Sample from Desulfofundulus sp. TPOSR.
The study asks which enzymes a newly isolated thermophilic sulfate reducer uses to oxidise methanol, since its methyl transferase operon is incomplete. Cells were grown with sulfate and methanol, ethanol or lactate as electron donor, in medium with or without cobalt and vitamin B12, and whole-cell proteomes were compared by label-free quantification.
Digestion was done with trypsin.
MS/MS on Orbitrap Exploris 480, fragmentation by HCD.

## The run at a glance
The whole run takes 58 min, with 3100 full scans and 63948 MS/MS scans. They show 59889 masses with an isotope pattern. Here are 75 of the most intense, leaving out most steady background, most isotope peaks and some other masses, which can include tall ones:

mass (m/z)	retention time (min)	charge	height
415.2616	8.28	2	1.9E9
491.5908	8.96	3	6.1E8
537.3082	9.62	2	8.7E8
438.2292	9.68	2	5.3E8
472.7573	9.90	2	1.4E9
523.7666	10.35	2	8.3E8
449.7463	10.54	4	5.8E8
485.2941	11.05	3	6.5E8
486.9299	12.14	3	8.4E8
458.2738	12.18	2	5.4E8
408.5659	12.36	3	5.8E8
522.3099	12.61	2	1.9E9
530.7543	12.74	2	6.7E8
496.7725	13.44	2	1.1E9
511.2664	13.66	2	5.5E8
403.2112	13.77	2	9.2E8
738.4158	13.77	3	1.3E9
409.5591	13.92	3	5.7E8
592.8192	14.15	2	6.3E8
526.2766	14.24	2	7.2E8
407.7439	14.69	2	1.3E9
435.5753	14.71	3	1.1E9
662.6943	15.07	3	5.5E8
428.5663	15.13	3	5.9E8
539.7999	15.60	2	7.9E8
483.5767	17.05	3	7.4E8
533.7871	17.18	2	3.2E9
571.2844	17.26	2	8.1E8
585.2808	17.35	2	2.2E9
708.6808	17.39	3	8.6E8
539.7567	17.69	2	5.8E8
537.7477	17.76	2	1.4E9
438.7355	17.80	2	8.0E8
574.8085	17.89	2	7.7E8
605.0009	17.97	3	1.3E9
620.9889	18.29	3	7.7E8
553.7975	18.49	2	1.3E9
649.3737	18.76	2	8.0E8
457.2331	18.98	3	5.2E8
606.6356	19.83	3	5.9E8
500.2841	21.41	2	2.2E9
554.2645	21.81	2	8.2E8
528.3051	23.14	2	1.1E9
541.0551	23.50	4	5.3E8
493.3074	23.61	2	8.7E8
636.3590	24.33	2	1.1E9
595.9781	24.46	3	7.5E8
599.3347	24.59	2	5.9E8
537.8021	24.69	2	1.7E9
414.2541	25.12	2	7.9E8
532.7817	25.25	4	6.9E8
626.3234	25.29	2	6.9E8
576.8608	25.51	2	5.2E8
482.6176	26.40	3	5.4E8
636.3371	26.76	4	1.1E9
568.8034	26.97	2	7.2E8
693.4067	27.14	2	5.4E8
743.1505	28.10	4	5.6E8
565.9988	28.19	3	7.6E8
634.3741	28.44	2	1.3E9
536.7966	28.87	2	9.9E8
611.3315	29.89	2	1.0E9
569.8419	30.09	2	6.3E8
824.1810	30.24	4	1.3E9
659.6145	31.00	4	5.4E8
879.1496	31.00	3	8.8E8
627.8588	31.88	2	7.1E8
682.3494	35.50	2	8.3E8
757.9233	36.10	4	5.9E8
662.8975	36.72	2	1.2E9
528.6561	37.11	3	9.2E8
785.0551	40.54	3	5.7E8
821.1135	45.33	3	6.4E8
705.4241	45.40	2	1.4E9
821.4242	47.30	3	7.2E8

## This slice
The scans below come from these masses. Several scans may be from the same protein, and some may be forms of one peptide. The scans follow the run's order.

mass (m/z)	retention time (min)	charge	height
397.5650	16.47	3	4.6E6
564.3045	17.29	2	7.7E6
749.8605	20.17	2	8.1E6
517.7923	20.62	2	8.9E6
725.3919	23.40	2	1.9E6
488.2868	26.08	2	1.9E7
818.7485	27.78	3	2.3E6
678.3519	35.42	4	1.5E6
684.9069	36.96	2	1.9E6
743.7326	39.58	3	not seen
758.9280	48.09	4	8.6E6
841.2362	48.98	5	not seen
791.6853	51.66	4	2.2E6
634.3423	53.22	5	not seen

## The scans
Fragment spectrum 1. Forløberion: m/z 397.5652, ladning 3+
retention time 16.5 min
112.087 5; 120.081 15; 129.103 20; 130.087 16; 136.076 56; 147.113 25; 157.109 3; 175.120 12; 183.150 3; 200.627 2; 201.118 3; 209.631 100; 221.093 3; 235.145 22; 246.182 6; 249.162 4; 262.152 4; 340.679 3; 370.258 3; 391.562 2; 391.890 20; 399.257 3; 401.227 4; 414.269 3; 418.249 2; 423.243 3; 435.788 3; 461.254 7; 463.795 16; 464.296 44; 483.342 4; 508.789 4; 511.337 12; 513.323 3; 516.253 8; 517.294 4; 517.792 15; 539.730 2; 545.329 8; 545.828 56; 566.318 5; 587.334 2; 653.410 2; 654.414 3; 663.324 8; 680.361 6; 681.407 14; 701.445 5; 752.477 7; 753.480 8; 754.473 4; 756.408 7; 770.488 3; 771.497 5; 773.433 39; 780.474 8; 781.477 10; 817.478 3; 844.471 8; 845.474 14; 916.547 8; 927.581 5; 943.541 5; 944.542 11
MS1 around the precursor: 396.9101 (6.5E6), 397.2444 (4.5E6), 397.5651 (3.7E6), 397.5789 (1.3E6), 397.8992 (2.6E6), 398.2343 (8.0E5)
Fragment annotation:
175.12 → y1
418.25 → y3
209.63 → y3++
340.68 → y5++
461.25 → y8++
517.79 → y9++
511.34 → b5
773.43 → b7
508.79 → b9++
157.11 → y1-H2O
401.23 → y3-NH3
200.63 → y3-H2O++
201.12 → y3-NH3++
516.25 → y4-NH3
663.32 → y5-NH3
756.41 → b7-NH3
483.34 → a5
391.56 → precursor-H2O+++
391.89 → precursor-NH3+++
112.09 → imm. R-NH3
120.08 → imm. F
ID: RLGAIFDSRR, 0.99
Source protein: siroheme decarboxylase (SAMN02745219_03072, A0A1M6L7D8, Desulfofundulus thermosubterraneus)

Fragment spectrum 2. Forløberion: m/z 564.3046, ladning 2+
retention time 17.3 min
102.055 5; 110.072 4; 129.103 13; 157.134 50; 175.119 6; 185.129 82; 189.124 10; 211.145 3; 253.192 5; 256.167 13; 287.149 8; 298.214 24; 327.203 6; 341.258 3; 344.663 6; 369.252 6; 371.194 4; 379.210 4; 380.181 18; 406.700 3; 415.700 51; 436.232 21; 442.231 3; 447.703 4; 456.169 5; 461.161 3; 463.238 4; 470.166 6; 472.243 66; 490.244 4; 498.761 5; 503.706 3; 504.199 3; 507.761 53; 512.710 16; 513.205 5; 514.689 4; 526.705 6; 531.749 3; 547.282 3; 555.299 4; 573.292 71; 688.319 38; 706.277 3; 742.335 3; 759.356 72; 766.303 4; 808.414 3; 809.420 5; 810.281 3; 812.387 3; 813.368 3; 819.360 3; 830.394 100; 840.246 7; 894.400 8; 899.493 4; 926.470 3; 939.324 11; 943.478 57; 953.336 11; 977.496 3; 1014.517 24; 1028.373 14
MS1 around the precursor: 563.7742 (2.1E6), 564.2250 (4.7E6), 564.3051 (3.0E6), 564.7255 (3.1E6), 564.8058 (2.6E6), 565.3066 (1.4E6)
Fragment annotation:
175.12 → y1
379.21 → y3
436.23 → y4
573.29 → y5
287.15 → y5++
688.32 → y6
344.66 → y6++
759.36 → y7
380.18 → y7++
830.39 → y8
415.70 → y8++
943.48 → y9
472.24 → y9++
1014.52 → y10
507.76 → y10++
185.13 → b2
298.21 → b3
369.25 → b4
742.34 → y7-NH3
812.39 → y8-H2O
813.37 → y8-NH3
463.24 → y9-H2O++
498.76 → y10-H2O++
157.13 → a2
341.26 → a4
555.30 → precursor-H2O++
256.17 → int. ALA
327.20 → int. ALAA
371.19 → int. LAAD
110.07 → imm. H
ID: IALAADHGGFR, 0.99
Source protein: Ribose 5-phosphate isomerase B (SAMN02745219_02053, A0A1M6HMZ6, Desulfofundulus thermosubterraneus)

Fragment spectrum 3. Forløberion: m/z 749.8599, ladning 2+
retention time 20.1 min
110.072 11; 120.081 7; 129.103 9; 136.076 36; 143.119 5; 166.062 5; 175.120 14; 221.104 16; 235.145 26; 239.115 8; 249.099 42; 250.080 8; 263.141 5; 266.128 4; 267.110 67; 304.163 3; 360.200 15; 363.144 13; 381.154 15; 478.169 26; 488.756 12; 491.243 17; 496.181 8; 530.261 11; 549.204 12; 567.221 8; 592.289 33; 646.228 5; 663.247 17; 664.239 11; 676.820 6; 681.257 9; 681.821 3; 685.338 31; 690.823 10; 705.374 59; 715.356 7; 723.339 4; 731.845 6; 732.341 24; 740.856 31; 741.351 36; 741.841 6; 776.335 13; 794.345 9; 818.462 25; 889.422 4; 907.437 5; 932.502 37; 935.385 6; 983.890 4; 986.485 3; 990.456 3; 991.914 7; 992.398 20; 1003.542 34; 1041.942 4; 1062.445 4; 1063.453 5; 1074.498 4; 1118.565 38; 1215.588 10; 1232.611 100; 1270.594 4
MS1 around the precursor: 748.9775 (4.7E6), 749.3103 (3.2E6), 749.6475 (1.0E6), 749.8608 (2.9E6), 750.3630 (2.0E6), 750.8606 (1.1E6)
Fragment annotation:
175.12 → y1
360.20 → y3
491.24 → y4
592.29 → y5
705.37 → y6
818.46 → y7
932.50 → y8
1003.54 → y9
1118.57 → y10
1232.61 → y11
685.34 → y12++
267.11 → b2
381.15 → b3
496.18 → b4
567.22 → b5
681.26 → b6
794.35 → b7
907.44 → b8
1215.59 → y11-NH3
676.82 → y12-NH3++
249.10 → b2-H2O
363.14 → b3-H2O
478.17 → b4-H2O
549.20 → b5-H2O
663.25 → b6-H2O
664.24 → b6-NH3
776.34 → b7-H2O
889.42 → b8-H2O
239.12 → a2
740.86 → precursor-H2O++
741.35 → precursor-NH3++
110.07 → imm. H
ID: EHNDANILTMGQR, 0.99
Source protein: Ribose 5-phosphate isomerase B (SAMN02745219_02053, A0A1M6HMZ6, Desulfofundulus thermosubterraneus)

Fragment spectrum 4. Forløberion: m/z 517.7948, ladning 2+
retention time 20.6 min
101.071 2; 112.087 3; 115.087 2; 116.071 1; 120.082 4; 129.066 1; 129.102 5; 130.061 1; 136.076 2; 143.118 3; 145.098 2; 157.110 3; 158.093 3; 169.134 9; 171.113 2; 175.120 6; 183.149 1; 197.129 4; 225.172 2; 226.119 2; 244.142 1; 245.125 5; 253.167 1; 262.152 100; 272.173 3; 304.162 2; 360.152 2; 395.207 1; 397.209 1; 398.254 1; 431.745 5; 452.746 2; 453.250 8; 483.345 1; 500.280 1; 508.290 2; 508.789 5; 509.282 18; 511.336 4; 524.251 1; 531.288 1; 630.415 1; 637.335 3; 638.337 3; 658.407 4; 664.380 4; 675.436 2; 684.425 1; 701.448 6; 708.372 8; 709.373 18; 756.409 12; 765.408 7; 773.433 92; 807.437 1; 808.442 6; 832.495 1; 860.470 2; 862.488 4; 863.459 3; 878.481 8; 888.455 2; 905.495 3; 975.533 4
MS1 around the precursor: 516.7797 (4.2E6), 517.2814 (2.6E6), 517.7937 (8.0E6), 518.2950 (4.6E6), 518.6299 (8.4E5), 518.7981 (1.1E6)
Against scan 1, the neutral mass is about 156.10 Da lighter. Recurring here: that scan's b5, b7 and y1. Shifted by that mass: that scan's y3 to 262.15 (y2 here).
Fragment annotation:
175.12 → y1
262.15 → y2
524.25 → y4
637.34 → y5
708.37 → y6
878.48 → y8
398.25 → b4
511.34 → b5
658.41 → b6
773.43 → b7
860.47 → b8
157.11 → y1-H2O
158.09 → y1-NH3
244.14 → y2-H2O
245.13 → y2-NH3
360.15 → y3-NH3
253.17 → b2-NH3
756.41 → b7-NH3
483.35 → a5
630.42 → a6
508.79 → precursor-H2O++
509.28 → precursor-NH3++
101.07 → int. GA-CO
129.07 → int. GA
143.12 → int. LG-CO
171.11 → int. LG
112.09 → imm. R-NH3
120.08 → imm. F
ID: RLGAIFDSR, 0.99
Source protein: siroheme decarboxylase (SAMN02745219_03072, A0A1M6L7D8, Desulfofundulus thermosubterraneus)

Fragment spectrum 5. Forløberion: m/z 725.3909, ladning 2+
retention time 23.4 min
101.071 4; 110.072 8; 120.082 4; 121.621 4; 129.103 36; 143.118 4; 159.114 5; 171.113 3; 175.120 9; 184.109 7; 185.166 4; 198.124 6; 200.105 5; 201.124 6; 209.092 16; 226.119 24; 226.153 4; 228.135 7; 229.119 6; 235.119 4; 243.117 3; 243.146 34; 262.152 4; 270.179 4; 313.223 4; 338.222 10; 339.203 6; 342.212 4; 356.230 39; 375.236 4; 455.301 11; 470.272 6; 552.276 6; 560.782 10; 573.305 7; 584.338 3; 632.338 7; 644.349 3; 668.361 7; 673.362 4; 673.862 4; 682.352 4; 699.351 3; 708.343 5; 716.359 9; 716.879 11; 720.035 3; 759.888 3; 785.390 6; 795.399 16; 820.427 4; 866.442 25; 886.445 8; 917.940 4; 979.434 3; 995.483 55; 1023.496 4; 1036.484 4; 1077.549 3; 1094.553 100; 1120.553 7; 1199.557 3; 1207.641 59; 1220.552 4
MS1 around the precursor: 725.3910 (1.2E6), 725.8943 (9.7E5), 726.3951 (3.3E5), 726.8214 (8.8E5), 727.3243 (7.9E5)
Fragment annotation:
175.12 → y1
262.15 → y2
375.24 → y3
632.34 → y5
795.40 → y6
866.44 → y7
995.48 → y8
1094.55 → y9
1207.64 → y10
243.15 → b2
356.23 → b3
455.30 → b4
584.34 → b5
226.12 → b2-NH3
338.22 → b3-H2O
339.20 → b3-NH3
716.88 → precursor-NH3++
201.12 → int. IS
229.12 → int. VE
101.07 → imm. Q
ID: NKIVEAYQEISR, 0.99
Source protein: Flagellar hook-basal body complex protein FliE (fliE, A0A1M6FXR0, Desulfofundulus thermosubterraneus)

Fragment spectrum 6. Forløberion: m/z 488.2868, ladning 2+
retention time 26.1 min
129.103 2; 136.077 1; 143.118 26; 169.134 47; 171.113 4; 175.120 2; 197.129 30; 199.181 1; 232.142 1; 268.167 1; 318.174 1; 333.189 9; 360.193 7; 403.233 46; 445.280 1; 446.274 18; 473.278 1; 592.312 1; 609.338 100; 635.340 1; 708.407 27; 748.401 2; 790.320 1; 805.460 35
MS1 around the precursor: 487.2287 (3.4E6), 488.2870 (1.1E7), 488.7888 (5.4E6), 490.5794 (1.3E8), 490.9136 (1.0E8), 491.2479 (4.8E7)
Fragment annotation:
175.12 → y1
232.14 → y2
333.19 → y3
446.27 → y4
609.34 → y5
708.41 → y6
805.46 → y7
403.23 → y7++
171.11 → b2
268.17 → b3
592.31 → y5-NH3
143.12 → a2
169.13 → int. PV-CO
197.13 → int. PV
360.19 → int. PVY
473.28 → int. IPVY
136.08 → imm. Y
ID: GIPVYLTGR, 0.99
Source protein: Phosphoglucomutase (SAMN02745219_02185, A0A1M6I1P1, Desulfofundulus thermosubterraneus)

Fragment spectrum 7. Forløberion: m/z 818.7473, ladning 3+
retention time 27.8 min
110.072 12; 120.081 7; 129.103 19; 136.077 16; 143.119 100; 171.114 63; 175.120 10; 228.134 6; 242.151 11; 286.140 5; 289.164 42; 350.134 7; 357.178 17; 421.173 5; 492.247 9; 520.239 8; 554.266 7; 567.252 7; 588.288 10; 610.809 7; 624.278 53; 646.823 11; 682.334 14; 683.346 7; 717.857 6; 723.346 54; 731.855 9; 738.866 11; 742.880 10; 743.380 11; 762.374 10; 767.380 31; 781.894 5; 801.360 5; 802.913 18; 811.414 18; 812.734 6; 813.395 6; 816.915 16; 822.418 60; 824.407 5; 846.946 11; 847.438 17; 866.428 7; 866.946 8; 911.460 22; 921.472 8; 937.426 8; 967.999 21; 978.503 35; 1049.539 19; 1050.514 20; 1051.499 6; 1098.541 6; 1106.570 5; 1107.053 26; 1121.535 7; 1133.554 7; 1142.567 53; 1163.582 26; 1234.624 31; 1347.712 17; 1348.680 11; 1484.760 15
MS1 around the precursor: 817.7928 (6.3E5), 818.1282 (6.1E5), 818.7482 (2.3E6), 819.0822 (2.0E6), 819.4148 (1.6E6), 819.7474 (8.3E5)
Fragment annotation:
175.12 → y1
289.16 → y2
567.25 → y4
624.28 → y5
723.35 → y6
822.42 → y7
921.47 → y8
978.50 → y9
1106.57 → y10
1163.58 → y11
1234.62 → y12
1347.71 → y13
1484.76 → y14
742.88 → y14++
811.41 → y15++
846.95 → y16++
911.46 → y17++
968.00 → y18++
1049.54 → y19++
1107.05 → y20++
1142.57 → y21++
171.11 → b2
242.15 → b3
357.18 → b4
520.24 → b5
762.37 → b7
554.27 → b10++
610.81 → b11++
1348.68 → b13
738.87 → b14++
767.38 → b15++
816.92 → b16++
802.91 → y15-NH3++
1098.54 → y20-NH3++
1133.55 → y21-H2O++
143.12 → a2
492.25 → a5
812.73 → precursor-H2O+++
286.14 → int. VAD
350.13 → int. ADY
110.07 → imm. H
136.08 → imm. Y
743.38 → y14++ isotope
ID: AVADYLEAHHLAGQGVVVGYDNR, 0.99
Source protein: Phosphoglucomutase (SAMN02745219_02185, A0A1M6I1P1, Desulfofundulus thermosubterraneus)

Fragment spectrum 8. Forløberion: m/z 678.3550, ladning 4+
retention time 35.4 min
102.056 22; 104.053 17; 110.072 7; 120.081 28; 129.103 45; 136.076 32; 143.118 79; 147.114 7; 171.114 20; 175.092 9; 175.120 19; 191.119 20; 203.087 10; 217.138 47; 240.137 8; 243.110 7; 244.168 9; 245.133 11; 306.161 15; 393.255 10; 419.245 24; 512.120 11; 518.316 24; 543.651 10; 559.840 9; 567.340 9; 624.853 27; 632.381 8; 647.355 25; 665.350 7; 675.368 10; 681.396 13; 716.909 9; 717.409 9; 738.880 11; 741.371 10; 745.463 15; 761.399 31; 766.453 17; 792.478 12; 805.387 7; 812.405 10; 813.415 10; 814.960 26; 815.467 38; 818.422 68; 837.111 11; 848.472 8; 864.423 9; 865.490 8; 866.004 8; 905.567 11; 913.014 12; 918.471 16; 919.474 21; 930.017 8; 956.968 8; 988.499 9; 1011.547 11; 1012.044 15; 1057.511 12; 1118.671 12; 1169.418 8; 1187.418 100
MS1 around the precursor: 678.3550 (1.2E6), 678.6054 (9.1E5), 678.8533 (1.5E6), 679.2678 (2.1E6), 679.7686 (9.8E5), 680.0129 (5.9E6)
Fragment annotation:
147.11 → y1
716.91 → y12++
766.45 → y13++
814.96 → y14++
543.65 → y14+++
865.49 → y15++
930.02 → y16++
1011.55 → y17++
812.41 → b21+++
129.10 → y1-H2O
191.12 → a2
102.06 → imm. E
110.07 → imm. H
120.08 → imm. F
136.08 → imm. Y
717.41 → y12++ isotope
815.47 → y14++ isotope
1012.04 → y17++ isotope
ID: AFNQEVYETPVGFKYIGQHLLEK, 0.75
Source protein: Phosphoglucomutase (SAMN02745219_02185, A0A1M6I1P1, Desulfofundulus thermosubterraneus), if the peptide is right

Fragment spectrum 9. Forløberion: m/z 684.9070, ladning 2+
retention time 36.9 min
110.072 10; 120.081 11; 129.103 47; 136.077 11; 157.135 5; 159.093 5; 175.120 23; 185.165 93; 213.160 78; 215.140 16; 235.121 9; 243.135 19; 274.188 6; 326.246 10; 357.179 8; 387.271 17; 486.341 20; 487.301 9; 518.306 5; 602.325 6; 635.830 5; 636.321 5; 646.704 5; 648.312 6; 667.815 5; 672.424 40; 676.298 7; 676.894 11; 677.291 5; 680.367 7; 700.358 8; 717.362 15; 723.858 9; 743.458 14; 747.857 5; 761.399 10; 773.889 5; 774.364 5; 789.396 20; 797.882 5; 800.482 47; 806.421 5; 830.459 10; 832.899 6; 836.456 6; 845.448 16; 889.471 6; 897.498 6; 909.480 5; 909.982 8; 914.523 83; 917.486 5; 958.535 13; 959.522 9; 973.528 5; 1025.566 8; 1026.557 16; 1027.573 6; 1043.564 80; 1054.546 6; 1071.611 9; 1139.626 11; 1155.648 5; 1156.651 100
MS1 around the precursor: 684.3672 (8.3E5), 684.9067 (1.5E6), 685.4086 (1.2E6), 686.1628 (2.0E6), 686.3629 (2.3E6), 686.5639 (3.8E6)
Fragment annotation:
175.12 → y1
274.19 → y2
387.27 → y3
486.34 → y4
672.42 → y5
743.46 → y6
800.48 → y7
914.52 → y8
1043.56 → y9
1156.65 → y10
213.16 → b2
326.25 → b3
897.50 → y8-NH3
1139.63 → y10-NH3
680.37 → b7-NH3
185.17 → a2
215.14 → int. LE-CO
243.14 → int. LE
357.18 → int. LEN
159.09 → imm. W
ID: LVLENGAWVLVR, 0.99
Source protein: Phosphoglucomutase (SAMN02745219_02185, A0A1M6I1P1, Desulfofundulus thermosubterraneus)
Probable second peptide in the scan: RPDGSYIKFDENAAVIIKDDKSPR, 4+, precursor 684.36. Ions: y4 487.30, y5 602.33, b7 789.40, y7 845.45, b8 917.49, y8 958.54

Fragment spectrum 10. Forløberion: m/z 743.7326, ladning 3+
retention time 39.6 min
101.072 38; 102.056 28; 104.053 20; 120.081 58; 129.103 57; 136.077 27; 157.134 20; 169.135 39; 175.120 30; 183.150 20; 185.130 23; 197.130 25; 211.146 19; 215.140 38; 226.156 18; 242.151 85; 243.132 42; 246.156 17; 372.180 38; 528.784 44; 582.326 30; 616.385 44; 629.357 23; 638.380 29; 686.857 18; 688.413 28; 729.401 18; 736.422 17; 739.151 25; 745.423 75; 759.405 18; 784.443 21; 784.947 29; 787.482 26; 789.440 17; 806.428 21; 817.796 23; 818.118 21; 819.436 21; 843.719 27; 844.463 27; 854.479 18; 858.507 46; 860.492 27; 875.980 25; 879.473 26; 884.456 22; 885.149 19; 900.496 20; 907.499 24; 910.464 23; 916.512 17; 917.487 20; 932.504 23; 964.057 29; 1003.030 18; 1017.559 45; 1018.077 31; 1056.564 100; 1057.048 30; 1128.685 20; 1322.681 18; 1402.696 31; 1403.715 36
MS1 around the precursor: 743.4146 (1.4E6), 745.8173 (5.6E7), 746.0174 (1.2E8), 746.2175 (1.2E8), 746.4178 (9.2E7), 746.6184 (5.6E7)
Fragment annotation:
175.12 → y1
1056.56 → y9
528.78 → y9++
759.41 → y13++
844.46 → y15++
243.13 → b2
372.18 → b3
215.14 → a2
242.15 → int. VAA
102.06 → imm. E
120.08 → imm. F
136.08 → imm. Y
ID: IEEVAAVINSFPGVTHNYLR, 0.75
Source protein: siroheme decarboxylase (SAMN02745219_03072, A0A1M6L7D8, Desulfofundulus thermosubterraneus), if the peptide is right

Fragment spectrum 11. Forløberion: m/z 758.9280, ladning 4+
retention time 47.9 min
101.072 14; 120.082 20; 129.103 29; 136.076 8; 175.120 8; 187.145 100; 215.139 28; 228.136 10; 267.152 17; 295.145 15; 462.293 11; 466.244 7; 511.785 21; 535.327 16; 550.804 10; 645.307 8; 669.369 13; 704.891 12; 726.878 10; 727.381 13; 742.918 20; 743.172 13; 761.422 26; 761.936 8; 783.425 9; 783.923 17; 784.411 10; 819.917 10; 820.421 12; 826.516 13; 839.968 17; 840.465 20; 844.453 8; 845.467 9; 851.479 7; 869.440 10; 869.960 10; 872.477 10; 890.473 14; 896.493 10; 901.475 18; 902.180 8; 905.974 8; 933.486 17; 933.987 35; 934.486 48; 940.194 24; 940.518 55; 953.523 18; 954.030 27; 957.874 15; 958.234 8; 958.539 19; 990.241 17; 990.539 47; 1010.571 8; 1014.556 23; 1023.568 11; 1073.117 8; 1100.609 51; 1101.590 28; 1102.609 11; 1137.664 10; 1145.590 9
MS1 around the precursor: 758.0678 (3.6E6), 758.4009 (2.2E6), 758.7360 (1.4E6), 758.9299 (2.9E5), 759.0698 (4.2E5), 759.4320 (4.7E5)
Fragment annotation: -
ID: no reliable match

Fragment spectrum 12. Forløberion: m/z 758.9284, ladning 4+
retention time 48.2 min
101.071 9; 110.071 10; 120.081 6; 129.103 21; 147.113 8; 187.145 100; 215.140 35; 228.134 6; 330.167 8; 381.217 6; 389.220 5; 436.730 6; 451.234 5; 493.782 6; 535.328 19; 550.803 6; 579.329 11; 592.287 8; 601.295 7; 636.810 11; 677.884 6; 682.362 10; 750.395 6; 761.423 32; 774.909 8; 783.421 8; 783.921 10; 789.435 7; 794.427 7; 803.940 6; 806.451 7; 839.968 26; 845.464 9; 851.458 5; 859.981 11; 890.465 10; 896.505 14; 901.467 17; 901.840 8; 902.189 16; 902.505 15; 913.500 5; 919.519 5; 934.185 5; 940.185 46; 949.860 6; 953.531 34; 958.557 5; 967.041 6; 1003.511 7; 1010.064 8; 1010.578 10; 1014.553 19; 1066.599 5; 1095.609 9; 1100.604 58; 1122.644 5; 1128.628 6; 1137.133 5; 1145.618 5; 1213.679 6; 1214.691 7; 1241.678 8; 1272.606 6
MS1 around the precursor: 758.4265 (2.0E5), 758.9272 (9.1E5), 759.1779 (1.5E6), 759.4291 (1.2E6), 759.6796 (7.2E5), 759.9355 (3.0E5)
Fragment annotation: -
ID: no peptide assigned

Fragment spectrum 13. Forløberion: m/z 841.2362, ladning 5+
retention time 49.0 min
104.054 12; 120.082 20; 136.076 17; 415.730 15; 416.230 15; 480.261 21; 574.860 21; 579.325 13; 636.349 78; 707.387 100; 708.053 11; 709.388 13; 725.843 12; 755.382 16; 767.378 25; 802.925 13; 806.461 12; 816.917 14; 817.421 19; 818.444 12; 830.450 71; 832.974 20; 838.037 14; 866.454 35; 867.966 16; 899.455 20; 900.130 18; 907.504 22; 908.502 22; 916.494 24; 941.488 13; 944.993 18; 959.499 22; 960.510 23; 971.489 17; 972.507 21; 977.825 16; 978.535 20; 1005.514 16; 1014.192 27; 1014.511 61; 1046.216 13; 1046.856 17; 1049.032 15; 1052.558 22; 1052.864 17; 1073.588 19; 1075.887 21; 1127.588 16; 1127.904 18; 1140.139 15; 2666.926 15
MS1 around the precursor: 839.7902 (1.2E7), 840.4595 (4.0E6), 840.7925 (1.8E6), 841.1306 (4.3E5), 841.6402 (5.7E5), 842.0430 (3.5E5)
Fragment annotation:
480.26 → y4
579.33 → y5
636.35 → y6
707.39 → y7
806.46 → y8
907.50 → y9
978.54 → y10
767.38 → b15++
816.92 → b16++
866.45 → b17++
899.46 → b25+++
971.49 → b27+++
960.51 → y10-H2O
120.08 → imm. F
136.08 → imm. Y
817.42 → b16++ isotope
908.50 → y9 isotope
ID: AVADYLEAHHLAGQGVVVGYDNRFLSEQLAATVAGVFTGR, 0.90
Source protein: Phosphoglucomutase (SAMN02745219_02185, A0A1M6I1P1, Desulfofundulus thermosubterraneus)

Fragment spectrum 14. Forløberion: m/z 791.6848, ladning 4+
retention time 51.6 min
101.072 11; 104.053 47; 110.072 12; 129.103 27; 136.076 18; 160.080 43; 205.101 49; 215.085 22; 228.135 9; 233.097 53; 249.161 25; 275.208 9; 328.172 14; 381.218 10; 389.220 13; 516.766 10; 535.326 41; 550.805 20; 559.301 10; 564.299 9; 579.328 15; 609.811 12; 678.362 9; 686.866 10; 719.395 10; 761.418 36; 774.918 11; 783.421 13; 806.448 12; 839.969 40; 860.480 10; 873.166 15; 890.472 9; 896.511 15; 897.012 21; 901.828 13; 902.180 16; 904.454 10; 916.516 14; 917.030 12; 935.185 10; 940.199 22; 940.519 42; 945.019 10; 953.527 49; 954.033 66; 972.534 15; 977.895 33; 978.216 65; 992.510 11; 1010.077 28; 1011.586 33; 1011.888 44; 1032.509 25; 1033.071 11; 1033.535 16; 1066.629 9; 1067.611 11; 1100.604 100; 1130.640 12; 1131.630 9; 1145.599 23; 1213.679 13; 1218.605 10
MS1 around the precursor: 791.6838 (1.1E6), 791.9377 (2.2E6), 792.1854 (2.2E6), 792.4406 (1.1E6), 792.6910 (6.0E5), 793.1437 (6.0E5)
Fragment annotation: -
ID: none found

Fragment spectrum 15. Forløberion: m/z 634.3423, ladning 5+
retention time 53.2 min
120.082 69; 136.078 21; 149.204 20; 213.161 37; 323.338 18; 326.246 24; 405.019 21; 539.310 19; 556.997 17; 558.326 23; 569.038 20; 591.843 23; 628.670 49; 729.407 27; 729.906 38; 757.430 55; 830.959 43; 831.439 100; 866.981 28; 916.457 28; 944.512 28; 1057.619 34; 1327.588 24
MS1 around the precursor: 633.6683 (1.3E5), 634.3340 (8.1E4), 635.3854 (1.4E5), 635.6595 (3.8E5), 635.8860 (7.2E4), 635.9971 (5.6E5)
Fragment annotation: -
ID: no confident match

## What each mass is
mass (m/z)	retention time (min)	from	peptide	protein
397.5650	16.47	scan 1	RLGAIFDSRR	siroheme decarboxylase (A0A1M6L7D8)
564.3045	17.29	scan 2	IALAADHGGFR	Ribose 5-phosphate isomerase B (A0A1M6HMZ6)
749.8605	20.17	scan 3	EHNDANILTMGQR	Ribose 5-phosphate isomerase B (A0A1M6HMZ6)
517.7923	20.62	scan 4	RLGAIFDSR	siroheme decarboxylase (A0A1M6L7D8)
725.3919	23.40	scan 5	NKIVEAYQEISR	fliE
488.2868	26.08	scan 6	GIPVYLTGR	Phosphoglucomutase (A0A1M6I1P1)
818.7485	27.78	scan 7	AVADYLEAHHLAGQGVVVGYDNR	Phosphoglucomutase (A0A1M6I1P1)
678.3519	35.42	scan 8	AFNQEVYETPVGFKYIGQHLLEK (uncertain)	Phosphoglucomutase (A0A1M6I1P1), if the peptide is right
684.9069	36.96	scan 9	LVLENGAWVLVR	Phosphoglucomutase (A0A1M6I1P1)
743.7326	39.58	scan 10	IEEVAAVINSFPGVTHNYLR (uncertain)	siroheme decarboxylase (A0A1M6L7D8), if the peptide is right
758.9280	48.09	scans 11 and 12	not assigned	-
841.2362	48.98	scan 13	AVADYLEAHHLAGQGVVVGYDNRFLSEQLAATVAGVFTGR	Phosphoglucomutase (A0A1M6I1P1)
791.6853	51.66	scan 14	not assigned	-
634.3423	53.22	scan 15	not assigned	-

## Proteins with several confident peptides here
- Scans 1 and 4: 2 peptides of siroheme decarboxylase (SAMN02745219_03072, A0A1M6L7D8, Desulfofundulus thermosubterraneus). These scans cover residues 54-63 of its 156 residues. Scan 10 may belong here too.
- Scans 2 and 3: 2 peptides of Ribose 5-phosphate isomerase B (SAMN02745219_02053, A0A1M6HMZ6, Desulfofundulus thermosubterraneus). These scans cover residues 3-13 and 97-109 of its 196 residues.
- Scans 6, 7, 9 and 13: 4 peptides of Phosphoglucomutase (SAMN02745219_02185, A0A1M6I1P1, Desulfofundulus thermosubterraneus). These scans cover residues 31-79 and 428-439 of its 472 residues. Scan 8 may belong here too.